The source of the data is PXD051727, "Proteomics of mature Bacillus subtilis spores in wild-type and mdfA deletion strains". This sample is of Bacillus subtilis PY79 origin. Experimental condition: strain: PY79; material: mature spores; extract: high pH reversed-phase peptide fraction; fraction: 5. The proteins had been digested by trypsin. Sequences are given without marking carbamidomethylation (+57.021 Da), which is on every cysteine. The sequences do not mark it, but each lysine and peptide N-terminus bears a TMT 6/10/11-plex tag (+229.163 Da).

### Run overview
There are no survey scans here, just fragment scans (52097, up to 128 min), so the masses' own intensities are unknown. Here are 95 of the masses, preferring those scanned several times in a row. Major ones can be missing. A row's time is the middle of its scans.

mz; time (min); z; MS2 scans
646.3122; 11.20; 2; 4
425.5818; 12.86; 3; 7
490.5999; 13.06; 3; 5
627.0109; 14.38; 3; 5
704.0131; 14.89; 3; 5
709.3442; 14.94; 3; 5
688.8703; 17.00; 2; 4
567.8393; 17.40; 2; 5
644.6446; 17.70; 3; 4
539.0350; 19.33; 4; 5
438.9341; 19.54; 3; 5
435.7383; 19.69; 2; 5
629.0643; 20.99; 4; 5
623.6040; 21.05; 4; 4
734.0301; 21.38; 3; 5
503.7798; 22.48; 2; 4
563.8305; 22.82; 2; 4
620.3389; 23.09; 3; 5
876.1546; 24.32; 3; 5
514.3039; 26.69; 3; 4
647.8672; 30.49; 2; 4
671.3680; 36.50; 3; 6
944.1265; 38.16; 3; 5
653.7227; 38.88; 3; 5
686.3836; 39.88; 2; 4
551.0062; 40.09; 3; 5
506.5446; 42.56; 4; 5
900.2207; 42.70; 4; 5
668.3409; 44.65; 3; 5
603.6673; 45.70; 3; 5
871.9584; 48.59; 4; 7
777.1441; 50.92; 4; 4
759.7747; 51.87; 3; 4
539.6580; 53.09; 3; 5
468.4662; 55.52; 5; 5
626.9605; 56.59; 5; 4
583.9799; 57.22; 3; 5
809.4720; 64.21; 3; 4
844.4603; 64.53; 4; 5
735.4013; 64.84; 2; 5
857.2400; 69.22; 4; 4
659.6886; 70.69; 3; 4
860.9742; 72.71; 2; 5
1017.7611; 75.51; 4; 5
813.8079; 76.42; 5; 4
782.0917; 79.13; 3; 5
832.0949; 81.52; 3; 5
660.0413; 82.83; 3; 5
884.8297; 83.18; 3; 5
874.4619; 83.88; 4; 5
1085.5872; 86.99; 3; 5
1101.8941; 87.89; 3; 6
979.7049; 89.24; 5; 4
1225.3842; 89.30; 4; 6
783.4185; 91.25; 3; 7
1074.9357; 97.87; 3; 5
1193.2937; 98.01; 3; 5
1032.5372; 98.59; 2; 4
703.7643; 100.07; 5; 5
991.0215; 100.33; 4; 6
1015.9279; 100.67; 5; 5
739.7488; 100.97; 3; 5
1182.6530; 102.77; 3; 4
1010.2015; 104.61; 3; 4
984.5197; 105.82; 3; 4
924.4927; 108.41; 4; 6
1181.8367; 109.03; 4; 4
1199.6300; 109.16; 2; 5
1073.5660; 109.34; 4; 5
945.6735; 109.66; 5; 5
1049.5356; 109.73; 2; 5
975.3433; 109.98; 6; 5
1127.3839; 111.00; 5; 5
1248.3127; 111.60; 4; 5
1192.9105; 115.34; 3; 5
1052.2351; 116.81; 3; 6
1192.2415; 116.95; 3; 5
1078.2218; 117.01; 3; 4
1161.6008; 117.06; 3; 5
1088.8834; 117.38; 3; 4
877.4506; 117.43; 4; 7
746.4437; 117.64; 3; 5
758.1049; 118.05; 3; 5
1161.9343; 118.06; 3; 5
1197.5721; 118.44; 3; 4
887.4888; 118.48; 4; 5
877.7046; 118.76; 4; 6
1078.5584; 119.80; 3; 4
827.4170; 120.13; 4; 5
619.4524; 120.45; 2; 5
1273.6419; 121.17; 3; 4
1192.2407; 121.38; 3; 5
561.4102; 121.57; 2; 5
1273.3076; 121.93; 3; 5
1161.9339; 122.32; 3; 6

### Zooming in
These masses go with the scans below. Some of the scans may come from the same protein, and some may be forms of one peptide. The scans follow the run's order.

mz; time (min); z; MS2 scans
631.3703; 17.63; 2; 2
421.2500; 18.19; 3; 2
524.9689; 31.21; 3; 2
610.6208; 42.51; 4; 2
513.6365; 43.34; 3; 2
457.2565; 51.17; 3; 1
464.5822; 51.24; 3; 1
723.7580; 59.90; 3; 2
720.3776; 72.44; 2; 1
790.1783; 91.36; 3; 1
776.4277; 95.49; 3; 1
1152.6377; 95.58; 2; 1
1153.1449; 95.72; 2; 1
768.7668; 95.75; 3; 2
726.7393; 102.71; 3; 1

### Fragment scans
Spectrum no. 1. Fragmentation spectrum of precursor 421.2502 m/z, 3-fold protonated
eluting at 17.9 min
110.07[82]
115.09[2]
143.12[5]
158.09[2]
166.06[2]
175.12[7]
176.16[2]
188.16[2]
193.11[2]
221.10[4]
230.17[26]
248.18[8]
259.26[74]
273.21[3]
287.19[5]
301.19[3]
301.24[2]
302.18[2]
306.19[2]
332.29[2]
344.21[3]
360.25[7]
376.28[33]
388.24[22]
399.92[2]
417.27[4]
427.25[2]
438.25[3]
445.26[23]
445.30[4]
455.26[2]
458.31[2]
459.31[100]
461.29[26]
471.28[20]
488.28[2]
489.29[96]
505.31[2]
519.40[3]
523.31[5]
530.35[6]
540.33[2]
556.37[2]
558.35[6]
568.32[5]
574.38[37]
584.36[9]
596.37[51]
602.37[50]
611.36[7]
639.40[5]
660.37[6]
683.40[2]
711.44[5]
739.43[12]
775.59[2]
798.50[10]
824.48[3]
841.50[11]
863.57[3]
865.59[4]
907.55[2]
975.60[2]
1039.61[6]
Best hit: GTTIHM(+15.99)K
Posterior probability: 0.99
Labelled peaks: 110.07 H immonium, 230.17 whole tag, 287.19 b1, 360.25 a2, 376.28 y1, 388.24 b2, 399.92 p-64^3+, 459.31 y2-64, 461.29 a3, 488.28 y6^2+, 489.29 b3, 523.31 y2, 574.38 a4, 584.36 b4-18, 596.37 y3-64, 602.37 b4, 660.37 y3, 711.44 a5, 739.43 b5

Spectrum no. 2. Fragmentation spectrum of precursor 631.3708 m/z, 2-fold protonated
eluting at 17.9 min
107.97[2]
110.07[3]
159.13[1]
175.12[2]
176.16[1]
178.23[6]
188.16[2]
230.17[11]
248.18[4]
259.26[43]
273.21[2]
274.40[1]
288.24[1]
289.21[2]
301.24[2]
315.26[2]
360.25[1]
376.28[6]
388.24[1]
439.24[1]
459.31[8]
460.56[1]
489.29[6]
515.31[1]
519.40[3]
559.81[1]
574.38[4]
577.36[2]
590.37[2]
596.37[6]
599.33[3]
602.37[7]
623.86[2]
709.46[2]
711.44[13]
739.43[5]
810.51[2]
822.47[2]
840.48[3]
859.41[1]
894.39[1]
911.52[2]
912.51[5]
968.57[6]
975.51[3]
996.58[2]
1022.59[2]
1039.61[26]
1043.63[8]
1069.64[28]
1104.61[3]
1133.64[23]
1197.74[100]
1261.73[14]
Same neutral mass as scan 1, at another charge and at about the same time. Recurring here: that scan's b2, b3, b4, b5 and y1.
Best hit: GTTIHM(+15.99)K
Posterior probability: 0.90
Labelled peaks: 110.07 H immonium, 230.17 whole tag, 360.25 a2, 376.28 y1, 388.24 b2, 459.31 y2-64, 489.29 b3, 574.38 a4, 596.37 y3-64, 602.37 b4, 709.46 y4-64, 711.44 a5, 739.43 b5, 810.51 y5-64, 822.47 b6-64, 1261.73 p

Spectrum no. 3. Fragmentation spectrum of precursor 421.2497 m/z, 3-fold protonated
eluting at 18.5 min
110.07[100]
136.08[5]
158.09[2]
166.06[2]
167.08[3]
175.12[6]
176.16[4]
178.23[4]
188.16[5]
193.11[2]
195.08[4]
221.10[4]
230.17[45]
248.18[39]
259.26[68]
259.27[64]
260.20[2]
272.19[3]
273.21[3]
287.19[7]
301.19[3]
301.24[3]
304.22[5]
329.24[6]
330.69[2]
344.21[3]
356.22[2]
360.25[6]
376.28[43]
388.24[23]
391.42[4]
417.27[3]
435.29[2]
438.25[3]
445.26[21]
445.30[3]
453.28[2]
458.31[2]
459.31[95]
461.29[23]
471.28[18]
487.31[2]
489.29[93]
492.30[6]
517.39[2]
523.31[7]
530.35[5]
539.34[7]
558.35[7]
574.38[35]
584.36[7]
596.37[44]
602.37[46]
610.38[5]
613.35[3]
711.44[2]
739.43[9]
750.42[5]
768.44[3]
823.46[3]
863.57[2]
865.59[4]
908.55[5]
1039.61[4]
The same neutral mass as scan 2, in a different charge state. Recurring here: that scan's b2, b3, b4, b5 and y1.
Best hit: GTTIHM(+15.99)K
Posterior probability: 0.99
Labelled peaks: 110.07 H immonium, 230.17 whole tag, 287.19 b1, 330.69 y3^2+, 360.25 a2, 376.28 y1, 388.24 b2, 459.31 y2-64, 461.29 a3, 471.28 b3-18, 489.29 b3, 523.31 y2, 574.38 a4, 584.36 b4-18, 596.37 y3-64, 602.37 b4, 711.44 a5, 739.43 b5

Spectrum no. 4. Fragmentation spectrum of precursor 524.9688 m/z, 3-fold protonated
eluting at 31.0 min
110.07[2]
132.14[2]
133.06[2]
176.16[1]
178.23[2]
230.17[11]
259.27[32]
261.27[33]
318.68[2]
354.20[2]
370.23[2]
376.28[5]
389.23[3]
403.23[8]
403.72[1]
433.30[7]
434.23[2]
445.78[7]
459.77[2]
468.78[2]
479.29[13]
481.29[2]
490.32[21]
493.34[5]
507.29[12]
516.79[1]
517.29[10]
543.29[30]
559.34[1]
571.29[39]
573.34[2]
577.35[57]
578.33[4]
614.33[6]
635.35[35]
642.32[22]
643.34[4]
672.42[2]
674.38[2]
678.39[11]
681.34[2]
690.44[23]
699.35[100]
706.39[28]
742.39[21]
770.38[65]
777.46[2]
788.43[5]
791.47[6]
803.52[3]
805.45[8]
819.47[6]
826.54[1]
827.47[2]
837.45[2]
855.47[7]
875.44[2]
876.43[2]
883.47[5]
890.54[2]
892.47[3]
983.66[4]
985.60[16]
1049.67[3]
Best hit: M(+15.99)GHAGAIISGGK
Posterior probability: 0.99
Labelled peaks: 110.07 H immonium, 230.17 whole tag, 370.23 b2-64, 376.28 y1, 433.30 y2, 434.23 b2, 490.32 y3, 507.29 b3-64, 543.29 a3, 559.34 y4-18, 571.29 b3, 577.35 y4, 578.33 b4-64, 614.33 a4, 635.35 b5-64, 642.32 b4, 672.42 y5-18, 681.34 b5-18, 690.44 y5, 699.35 b5, 706.39 b6-64, 742.39 a6, 770.38 b6, 803.52 y6, 819.47 b7-64, 855.47 a7, 883.47 b7

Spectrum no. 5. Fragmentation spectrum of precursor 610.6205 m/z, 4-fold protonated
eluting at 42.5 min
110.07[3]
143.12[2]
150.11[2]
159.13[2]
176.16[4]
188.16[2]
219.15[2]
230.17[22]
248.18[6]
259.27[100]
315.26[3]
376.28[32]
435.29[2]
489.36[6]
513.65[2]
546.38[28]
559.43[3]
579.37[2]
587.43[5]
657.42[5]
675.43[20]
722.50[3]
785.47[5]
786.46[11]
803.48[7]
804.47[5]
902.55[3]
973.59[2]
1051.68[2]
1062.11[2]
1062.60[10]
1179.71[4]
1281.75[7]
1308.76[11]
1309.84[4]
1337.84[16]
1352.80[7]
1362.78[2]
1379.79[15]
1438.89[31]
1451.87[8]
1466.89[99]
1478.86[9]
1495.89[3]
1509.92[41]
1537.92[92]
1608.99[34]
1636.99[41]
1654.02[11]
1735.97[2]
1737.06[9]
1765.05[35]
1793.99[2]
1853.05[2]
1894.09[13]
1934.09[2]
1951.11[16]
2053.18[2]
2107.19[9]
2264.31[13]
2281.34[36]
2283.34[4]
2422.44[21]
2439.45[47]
Best hit: KYTKEEAVQEGIK
Posterior probability: 0.99
Labelled peaks: 230.17 whole tag, 376.28 y1, 489.36 y2, 546.38 y3, 559.43 a1, 587.43 b1, 657.42 y4-18, 675.43 y4, 722.50 a2, 785.47 y5-18, 786.46 y5-17, 803.48 y5, 902.55 y6, 973.59 y7, 1309.84 a5, 1337.84 b5, 1438.89 a6, 1466.89 b6, 1537.92 b7, 1608.99 a8, 1636.99 b8, 1737.06 a9, 1765.05 b9, 1853.05 y12, 1894.09 b10, 1934.09 b11-17, 1951.11 b11

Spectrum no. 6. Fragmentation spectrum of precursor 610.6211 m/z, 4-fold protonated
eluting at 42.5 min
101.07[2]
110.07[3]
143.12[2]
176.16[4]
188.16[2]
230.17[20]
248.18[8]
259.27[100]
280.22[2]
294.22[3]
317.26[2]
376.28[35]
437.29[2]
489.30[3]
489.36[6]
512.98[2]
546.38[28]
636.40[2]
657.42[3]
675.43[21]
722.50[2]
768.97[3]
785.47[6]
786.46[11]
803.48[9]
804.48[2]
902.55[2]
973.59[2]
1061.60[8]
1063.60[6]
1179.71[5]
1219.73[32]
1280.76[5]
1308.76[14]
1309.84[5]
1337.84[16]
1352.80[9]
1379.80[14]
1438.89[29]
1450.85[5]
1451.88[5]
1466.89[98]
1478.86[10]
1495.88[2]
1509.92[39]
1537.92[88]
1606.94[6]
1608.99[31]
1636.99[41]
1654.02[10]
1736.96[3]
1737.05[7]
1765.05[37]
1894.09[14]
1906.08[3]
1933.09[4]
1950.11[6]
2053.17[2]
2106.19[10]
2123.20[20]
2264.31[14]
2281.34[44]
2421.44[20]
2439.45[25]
The same precursor as scan 5 and at about the same time. Recurring here: that scan's b10, y1, y2, y3, y4, y5, y6 and y7.
Best hit: KYTKEEAVQEGIK
Posterior probability: 0.99
Labelled peaks: 101.07 Q immonium, 230.17 whole tag, 294.22 b1^2+, 376.28 y1, 489.36 y2, 546.38 y3, 657.42 y4-18, 675.43 y4, 722.50 a2, 785.47 y5-18, 786.46 y5-17, 803.48 y5, 902.55 y6, 973.59 y7, 1309.84 a5, 1337.84 b5, 1438.89 a6, 1466.89 b6, 1509.92 a7, 1537.92 b7, 1608.99 a8, 1636.99 b8, 1737.05 a9, 1765.05 b9, 1894.09 b10

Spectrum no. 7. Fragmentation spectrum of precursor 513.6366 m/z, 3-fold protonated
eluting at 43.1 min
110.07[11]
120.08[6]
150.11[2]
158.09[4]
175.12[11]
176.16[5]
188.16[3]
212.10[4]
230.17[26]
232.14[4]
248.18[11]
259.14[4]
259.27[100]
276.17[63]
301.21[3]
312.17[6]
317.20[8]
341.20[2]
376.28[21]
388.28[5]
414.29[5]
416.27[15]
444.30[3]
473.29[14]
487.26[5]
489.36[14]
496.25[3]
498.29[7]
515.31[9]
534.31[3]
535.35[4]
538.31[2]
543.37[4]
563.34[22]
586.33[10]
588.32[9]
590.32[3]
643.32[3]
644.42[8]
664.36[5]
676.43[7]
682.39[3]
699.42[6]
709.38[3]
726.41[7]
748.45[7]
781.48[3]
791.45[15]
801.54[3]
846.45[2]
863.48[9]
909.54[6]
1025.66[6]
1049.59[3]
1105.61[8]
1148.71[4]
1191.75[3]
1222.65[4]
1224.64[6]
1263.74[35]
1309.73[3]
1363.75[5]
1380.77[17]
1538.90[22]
Best hit: SVFIN(+0.98)KDTR
Posterior probability: 0.99
Labelled peaks: 120.08 F immonium, 158.09 y1-17, 175.12 y1, 230.17 whole tag, 259.14 y2-17, 276.17 y2, 317.20 b1, 388.28 a2, 416.27 b2, 535.35 a3, 563.34 b3, 588.32 int. N(+0.98)KD, 676.43 b4, 748.45 y4, 791.45 b5, 846.45 y5-17, 863.48 y5, 1148.71 b6, 1263.74 b7, 1538.90 p

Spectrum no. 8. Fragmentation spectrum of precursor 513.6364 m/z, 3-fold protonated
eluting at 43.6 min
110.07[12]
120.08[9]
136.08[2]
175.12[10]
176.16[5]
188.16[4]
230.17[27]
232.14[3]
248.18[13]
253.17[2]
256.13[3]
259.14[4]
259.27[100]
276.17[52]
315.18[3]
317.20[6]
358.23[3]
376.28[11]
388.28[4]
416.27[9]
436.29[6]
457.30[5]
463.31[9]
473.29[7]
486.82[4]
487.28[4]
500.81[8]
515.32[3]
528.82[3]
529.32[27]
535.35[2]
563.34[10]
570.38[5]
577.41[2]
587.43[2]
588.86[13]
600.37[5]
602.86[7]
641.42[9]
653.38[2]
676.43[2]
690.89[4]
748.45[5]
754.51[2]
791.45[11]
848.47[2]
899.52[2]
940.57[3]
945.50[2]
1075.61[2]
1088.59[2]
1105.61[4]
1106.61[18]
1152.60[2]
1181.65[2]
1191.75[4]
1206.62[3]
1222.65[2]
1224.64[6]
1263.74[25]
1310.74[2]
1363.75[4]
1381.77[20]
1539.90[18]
Same precursor as scan 7. Shared peaks include that scan's b2, b3, b4, b5, b7, y1, y2 and y4.
Best hit: SVFIN(+0.98)KDTR
Posterior probability: 0.99
Labelled peaks: 120.08 F immonium, 175.12 y1, 230.17 whole tag, 259.14 y2-17, 276.17 y2, 317.20 b1, 388.28 a2, 416.27 b2, 535.35 a3, 563.34 b3, 676.43 b4, 748.45 y4, 791.45 b5, 1106.61 y7-17, 1263.74 b7

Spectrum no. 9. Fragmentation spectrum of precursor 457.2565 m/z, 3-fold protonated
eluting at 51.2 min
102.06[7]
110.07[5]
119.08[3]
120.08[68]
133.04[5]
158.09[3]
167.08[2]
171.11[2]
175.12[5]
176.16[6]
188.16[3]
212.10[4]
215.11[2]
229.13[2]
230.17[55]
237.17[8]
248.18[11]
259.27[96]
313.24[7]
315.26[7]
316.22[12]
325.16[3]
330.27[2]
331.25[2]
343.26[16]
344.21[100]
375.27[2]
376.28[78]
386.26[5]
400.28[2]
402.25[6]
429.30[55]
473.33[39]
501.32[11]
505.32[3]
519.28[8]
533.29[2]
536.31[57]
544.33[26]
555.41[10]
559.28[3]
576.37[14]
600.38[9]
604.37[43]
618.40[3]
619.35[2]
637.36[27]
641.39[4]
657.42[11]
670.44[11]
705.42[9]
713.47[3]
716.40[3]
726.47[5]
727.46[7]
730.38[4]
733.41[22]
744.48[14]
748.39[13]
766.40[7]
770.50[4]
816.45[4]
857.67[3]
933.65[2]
Best hit: NLFETCK
Posterior probability: 0.98
Labelled peaks: 102.06 E immonium, 120.08 F immonium, 133.04 C(cam) immonium, 230.17 whole tag, 316.22 a1, 344.21 b1, 376.28 y1, 429.30 a2, 519.28 y2-17, 536.31 y2, 576.37 a3, 604.37 b3, 619.35 y3-18, 637.36 y3, 705.42 a4, 733.41 b4, 748.39 y4-18, 766.40 y4, 816.45 b5-18

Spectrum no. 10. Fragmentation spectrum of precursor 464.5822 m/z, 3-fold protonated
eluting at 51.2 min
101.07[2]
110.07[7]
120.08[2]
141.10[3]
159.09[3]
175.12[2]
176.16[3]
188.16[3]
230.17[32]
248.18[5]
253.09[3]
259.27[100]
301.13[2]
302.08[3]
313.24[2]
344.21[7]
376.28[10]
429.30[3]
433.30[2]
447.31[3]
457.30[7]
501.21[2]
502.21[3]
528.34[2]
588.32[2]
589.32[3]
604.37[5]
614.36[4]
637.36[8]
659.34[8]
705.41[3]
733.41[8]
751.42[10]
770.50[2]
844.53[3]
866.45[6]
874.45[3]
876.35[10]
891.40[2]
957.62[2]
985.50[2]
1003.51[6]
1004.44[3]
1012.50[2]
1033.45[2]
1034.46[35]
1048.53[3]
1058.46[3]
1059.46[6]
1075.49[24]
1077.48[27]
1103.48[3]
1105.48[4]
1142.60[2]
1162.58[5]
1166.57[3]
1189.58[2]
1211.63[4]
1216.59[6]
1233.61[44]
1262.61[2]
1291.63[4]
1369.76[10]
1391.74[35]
Best hit: NLFETCK and a sodium ion in place of a proton (+21.982 Da), position not fixed by the fragments
Posterior probability: 0.40
Labelled peaks: 120.08 F immonium, 230.17 whole tag, 344.21 b1, 376.28 y1, 429.30 a2, 457.30 b2, 604.37 b3, 637.36 y3, 1048.53 y6, 1391.74 p

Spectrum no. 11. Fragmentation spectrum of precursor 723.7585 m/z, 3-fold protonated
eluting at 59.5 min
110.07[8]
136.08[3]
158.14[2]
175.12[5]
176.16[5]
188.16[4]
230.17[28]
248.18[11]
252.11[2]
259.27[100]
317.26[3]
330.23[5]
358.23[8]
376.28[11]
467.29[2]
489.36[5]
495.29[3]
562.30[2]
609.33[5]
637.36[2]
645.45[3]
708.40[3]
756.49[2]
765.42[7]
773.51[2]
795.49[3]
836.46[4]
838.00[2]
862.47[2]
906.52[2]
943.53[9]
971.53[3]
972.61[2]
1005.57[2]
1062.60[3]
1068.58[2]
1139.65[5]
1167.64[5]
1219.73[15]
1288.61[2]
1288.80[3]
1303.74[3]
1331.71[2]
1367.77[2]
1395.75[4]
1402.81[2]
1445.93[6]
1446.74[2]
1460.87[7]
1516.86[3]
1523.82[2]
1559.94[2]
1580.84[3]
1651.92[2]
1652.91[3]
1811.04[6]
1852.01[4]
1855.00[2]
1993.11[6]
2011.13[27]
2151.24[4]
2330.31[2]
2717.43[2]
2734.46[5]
Best hit: unidentified

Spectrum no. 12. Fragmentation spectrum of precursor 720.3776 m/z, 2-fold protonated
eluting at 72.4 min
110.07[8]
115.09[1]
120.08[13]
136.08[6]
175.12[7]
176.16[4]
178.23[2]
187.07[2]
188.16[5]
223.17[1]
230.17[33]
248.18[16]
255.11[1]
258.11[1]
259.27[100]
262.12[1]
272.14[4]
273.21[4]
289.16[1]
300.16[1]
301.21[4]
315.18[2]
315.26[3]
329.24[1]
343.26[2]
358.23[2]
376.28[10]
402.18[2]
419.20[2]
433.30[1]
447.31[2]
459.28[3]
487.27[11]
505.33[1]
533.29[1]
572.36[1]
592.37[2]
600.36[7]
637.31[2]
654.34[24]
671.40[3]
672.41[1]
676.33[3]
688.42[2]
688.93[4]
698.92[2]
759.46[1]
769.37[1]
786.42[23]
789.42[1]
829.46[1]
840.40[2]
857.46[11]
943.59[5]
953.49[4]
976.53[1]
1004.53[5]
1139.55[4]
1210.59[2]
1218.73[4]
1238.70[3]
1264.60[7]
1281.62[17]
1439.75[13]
Best hit: AGEIADAFFNR
Posterior probability: 0.99
Labelled peaks: 120.08 F immonium, 175.12 y1, 230.17 whole tag, 258.11 int. ADA, 272.14 y2-17, 273.21 a1, 289.16 y2, 300.16 int. GEI, 301.21 b1, 358.23 b2, 419.20 y3-17, 459.28 a3, 487.27 b3, 572.36 a4, 600.36 b4, 637.31 y5-17, 654.34 y5, 671.40 b5, 769.37 y6, 786.42 b6, 829.46 a7, 840.40 y7, 857.46 b7, 953.49 y8, 976.53 a8, 1004.53 b8, 1139.55 y10, 1439.75 p

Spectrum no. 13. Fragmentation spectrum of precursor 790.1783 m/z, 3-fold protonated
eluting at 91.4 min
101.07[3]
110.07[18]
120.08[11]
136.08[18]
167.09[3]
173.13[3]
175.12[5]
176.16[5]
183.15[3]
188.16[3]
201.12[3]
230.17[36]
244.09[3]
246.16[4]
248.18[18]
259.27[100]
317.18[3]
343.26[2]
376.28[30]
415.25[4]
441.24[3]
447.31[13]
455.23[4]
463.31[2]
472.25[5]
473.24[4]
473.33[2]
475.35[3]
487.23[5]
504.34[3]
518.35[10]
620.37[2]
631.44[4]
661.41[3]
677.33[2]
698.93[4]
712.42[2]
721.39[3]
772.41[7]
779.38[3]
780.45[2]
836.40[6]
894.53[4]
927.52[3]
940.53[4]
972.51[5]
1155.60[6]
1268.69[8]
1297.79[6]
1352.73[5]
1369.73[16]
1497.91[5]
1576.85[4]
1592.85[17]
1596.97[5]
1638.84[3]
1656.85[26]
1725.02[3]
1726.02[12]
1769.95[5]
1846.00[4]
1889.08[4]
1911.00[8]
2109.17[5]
Best hit: no confident match

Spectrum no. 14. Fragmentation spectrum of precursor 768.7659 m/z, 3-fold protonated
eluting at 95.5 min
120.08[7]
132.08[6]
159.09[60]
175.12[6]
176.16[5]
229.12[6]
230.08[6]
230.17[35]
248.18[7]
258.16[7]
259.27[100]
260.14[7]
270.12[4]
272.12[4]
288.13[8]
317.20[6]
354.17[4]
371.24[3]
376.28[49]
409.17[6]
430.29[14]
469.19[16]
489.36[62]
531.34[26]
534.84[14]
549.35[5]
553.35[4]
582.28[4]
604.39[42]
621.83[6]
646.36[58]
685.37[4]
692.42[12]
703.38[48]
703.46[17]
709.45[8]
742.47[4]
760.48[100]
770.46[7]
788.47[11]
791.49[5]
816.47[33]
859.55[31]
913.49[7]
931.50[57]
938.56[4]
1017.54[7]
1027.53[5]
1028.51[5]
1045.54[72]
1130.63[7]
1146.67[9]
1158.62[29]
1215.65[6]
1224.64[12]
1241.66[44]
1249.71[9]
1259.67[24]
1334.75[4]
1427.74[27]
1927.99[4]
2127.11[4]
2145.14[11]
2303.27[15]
Best hit: SLTN(+0.98)GIDNITWVGVDLK
Posterior probability: 0.99
Labelled peaks: 159.09 W immonium, 229.12 int. ID, 230.08 int. DN, 230.17 whole tag, 260.14 int. TW-28, 270.12 int. TW-18, 272.12 int. GVD, 288.13 int. TW, 317.20 b1, 376.28 y1, 430.29 b2, 489.36 y2, 531.34 b3, 604.39 y3, 646.36 b4, 685.37 b5-18, 703.38 b5, 703.46 y4, 742.47 y5-18, 760.48 y5, 788.47 a6, 816.47 b6, 859.55 y6, 913.49 b7-18, 931.50 b7, 1017.54 a8, 1027.53 b8-18, 1028.51 b8-17, 1045.54 b8, 1130.63 a9, 1146.67 y8, 1158.62 b9, 1241.66 b10-18, 1259.67 b10, 1427.74 b11-18

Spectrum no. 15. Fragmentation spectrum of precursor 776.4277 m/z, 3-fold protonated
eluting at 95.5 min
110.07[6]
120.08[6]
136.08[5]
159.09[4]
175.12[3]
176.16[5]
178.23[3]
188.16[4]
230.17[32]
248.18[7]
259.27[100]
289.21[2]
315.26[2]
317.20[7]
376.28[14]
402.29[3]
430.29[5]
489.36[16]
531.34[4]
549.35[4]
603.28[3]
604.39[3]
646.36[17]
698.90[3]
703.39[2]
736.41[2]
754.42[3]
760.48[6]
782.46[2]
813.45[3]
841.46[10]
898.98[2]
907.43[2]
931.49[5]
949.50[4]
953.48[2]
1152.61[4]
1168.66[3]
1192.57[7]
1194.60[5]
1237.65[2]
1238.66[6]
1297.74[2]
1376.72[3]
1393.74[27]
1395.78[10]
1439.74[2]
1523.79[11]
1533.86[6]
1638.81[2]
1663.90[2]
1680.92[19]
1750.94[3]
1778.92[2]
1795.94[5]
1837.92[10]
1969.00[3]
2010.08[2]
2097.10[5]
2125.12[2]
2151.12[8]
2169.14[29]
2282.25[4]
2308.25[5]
Compared with scan 14, the neutral mass is about 22.99 Da heavier. Shared peaks include that scan's b1, b2, b3, y1, y2, y3 and y5.
Best hit: SLTNGIDNITWVGVDLK + an aluminium ion in place of three protons (+23.958 Da) (site open)
Posterior probability: 0.90
Labelled peaks: 159.09 W immonium, 230.17 whole tag, 289.21 a1, 317.20 b1, 376.28 y1, 402.29 a2, 430.29 b2, 489.36 y2, 531.34 b3, 604.39 y3, 760.48 y5, 898.98 y14^2+, 949.50 y15^2+, 1778.92 y14-18

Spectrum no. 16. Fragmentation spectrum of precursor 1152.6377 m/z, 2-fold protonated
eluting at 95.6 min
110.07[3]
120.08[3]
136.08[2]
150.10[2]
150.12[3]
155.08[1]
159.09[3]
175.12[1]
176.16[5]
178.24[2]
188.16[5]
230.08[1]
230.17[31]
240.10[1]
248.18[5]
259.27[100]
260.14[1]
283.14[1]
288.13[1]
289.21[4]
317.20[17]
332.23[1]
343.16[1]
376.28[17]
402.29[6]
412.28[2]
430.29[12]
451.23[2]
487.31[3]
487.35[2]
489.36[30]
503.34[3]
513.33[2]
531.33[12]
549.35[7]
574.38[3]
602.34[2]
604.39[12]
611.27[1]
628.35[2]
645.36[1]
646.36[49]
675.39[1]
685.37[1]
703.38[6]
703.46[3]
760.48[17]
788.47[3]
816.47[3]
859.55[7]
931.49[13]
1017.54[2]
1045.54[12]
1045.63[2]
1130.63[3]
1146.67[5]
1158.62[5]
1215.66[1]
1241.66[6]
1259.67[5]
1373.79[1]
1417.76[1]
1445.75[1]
Same neutral mass as scan 14, in a different charge state and at about the same time. Shared peaks include scan 14's b10, y1, y2, y3, y4, y5, y6 and y8.
Best hit: SLTN(+0.98)GIDNITWVGVDLK
Posterior probability: 0.90
Labelled peaks: 159.09 W immonium, 230.08 int. DN, 230.17 whole tag, 260.14 int. TW-28, 288.13 int. TW, 289.21 a1, 317.20 b1, 343.16 int. IDN, 376.28 y1, 402.29 a2, 412.28 b2-18, 430.29 b2, 489.36 y2, 503.34 a3, 513.33 b3-18, 531.33 b3, 604.39 y3, 628.35 b4-18, 646.36 b4, 675.39 a5, 685.37 b5-18, 703.38 b5, 703.46 y4, 760.48 y5, 788.47 a6, 816.47 b6, 859.55 y6, 931.49 b7, 1017.54 a8, 1045.54 b8, 1045.63 y7, 1130.63 a9, 1146.67 y8, 1158.62 b9, 1241.66 b10-18, 1259.67 b10, 1373.79 y10, 1417.76 a11, 1445.75 b11

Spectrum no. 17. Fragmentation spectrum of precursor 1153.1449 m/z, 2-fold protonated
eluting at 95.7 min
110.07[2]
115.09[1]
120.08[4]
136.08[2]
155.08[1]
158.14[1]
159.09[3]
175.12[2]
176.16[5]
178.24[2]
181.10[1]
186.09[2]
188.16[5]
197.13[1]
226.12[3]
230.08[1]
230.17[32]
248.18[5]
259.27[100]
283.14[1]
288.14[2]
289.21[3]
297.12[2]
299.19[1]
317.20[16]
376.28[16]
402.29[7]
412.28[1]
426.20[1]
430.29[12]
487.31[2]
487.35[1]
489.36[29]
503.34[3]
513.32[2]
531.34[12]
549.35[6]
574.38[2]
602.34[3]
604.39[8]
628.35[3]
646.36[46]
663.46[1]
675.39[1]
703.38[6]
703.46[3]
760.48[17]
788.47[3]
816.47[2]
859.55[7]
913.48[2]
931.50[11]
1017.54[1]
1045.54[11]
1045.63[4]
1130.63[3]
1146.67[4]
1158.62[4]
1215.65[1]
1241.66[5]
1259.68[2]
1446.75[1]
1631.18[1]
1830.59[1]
Best hit: SLTN(+0.98)GIDNITWVGVDLK as its M+1 isotope
Posterior probability: 0.90
Labelled peaks: 159.09 W immonium, 230.08 int. DN, 230.17 whole tag, 288.14 int. TW, 289.21 a1, 317.20 b1, 376.28 y1, 402.29 a2, 412.28 b2-18, 430.29 b2, 489.36 y2, 503.34 a3, 513.32 b3-18, 531.34 b3, 604.39 y3, 628.35 b4-18, 646.36 b4, 675.39 a5, 703.38 b5, 703.46 y4, 760.48 y5, 788.47 a6, 816.47 b6, 859.55 y6, 913.48 b7-18, 931.50 b7, 1017.54 a8, 1045.54 b8, 1045.63 y7, 1130.63 a9, 1146.67 y8, 1158.62 b9, 1241.66 b10-18, 1259.68 b10

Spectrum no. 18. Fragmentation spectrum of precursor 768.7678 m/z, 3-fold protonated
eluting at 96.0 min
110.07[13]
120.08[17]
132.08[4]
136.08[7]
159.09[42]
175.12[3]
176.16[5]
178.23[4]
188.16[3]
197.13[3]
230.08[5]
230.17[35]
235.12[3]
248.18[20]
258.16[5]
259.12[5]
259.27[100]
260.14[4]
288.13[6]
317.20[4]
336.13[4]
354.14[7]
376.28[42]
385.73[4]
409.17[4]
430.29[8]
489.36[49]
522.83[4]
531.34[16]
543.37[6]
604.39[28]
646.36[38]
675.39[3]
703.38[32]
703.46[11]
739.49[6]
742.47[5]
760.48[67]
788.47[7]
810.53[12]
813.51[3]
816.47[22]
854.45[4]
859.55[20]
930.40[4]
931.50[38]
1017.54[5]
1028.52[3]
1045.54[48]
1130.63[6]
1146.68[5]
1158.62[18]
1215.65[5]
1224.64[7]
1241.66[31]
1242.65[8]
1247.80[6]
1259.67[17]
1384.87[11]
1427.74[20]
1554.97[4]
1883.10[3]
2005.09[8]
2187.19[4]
The same precursor as scan 14. Recurring here: that scan's b10, y1, y2, y3, y4, y5, y6 and y8.
Best hit: SLTN(+0.98)GIDNITWVGVDLK
Posterior probability: 0.99
Labelled peaks: 159.09 W immonium, 230.08 int. DN, 230.17 whole tag, 260.14 int. TW-28, 288.13 int. TW, 317.20 b1, 376.28 y1, 430.29 b2, 489.36 y2, 531.34 b3, 604.39 y3, 646.36 b4, 675.39 a5, 703.38 b5, 703.46 y4, 742.47 y5-18, 760.48 y5, 788.47 a6, 816.47 b6, 859.55 y6, 931.50 b7, 1017.54 a8, 1028.52 b8-17, 1045.54 b8, 1130.63 a9, 1146.68 y8, 1158.62 b9, 1241.66 b10-18, 1242.65 b10-17, 1259.67 b10, 1427.74 b11-18

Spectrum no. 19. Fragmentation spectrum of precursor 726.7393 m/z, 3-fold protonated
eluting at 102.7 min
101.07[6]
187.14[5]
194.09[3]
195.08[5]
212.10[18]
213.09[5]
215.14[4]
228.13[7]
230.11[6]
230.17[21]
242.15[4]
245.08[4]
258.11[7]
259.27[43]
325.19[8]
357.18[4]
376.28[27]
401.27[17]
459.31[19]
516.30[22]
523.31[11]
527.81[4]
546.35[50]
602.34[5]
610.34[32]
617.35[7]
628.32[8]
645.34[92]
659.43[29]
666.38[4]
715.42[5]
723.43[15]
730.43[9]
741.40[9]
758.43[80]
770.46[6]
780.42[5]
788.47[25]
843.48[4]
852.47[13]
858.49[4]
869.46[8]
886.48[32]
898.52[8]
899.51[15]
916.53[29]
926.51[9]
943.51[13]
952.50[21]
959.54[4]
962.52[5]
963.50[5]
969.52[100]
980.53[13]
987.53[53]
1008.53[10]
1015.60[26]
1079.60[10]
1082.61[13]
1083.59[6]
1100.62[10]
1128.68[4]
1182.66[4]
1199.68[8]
Best hit: unknown

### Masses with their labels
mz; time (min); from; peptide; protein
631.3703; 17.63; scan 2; GTTIHM(+15.99)K; yqfD
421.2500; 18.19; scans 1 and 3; GTTIHM(+15.99)K; yqfD
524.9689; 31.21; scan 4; M(+15.99)GHAGAIISGGK; sucD
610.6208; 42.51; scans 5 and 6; KYTKEEAVQEGIK; yqfD
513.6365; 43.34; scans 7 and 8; SVFIN(+0.98)KDTR; sucD
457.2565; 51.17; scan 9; NLFETCK; sucD
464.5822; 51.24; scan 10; NLFETCK with a sodium ion in place of a proton (+21.982 Da) (unlocalised) (only a guess); sucD, if the peptide is right
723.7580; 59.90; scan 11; unknown; -
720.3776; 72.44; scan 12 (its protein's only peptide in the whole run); AGEIADAFFNR; gmuD (rests on one peptide)
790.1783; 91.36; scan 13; unknown; -
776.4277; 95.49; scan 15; SLTNGIDNITWVGVDLK + an aluminium ion in place of three protons (+23.958 Da) (site open); yqfD
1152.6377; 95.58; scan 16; SLTN(+0.98)GIDNITWVGVDLK; yqfD
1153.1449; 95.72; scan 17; SLTN(+0.98)GIDNITWVGVDLK as its M+1 isotope; yqfD
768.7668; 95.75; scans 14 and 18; SLTN(+0.98)GIDNITWVGVDLK; yqfD
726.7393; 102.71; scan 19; unknown; -

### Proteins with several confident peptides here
- Scans 1, 2, 3, 5, 6, 14, 15, 16, 17 and 18: 3 peptides of Uncharacterized protein YqfD (yqfD, P54469). These scans cover residues 151-174 and 331-343 of its 398 residues.
- Scans 4, 7, 8 and 9: 3 peptides of Succinate--CoA ligase [ADP-forming] subunit alpha (sucD, P80865). These scans cover residues 2-10, 245-256 and 292-298 of its 300 residues. Scan 10 may belong here too.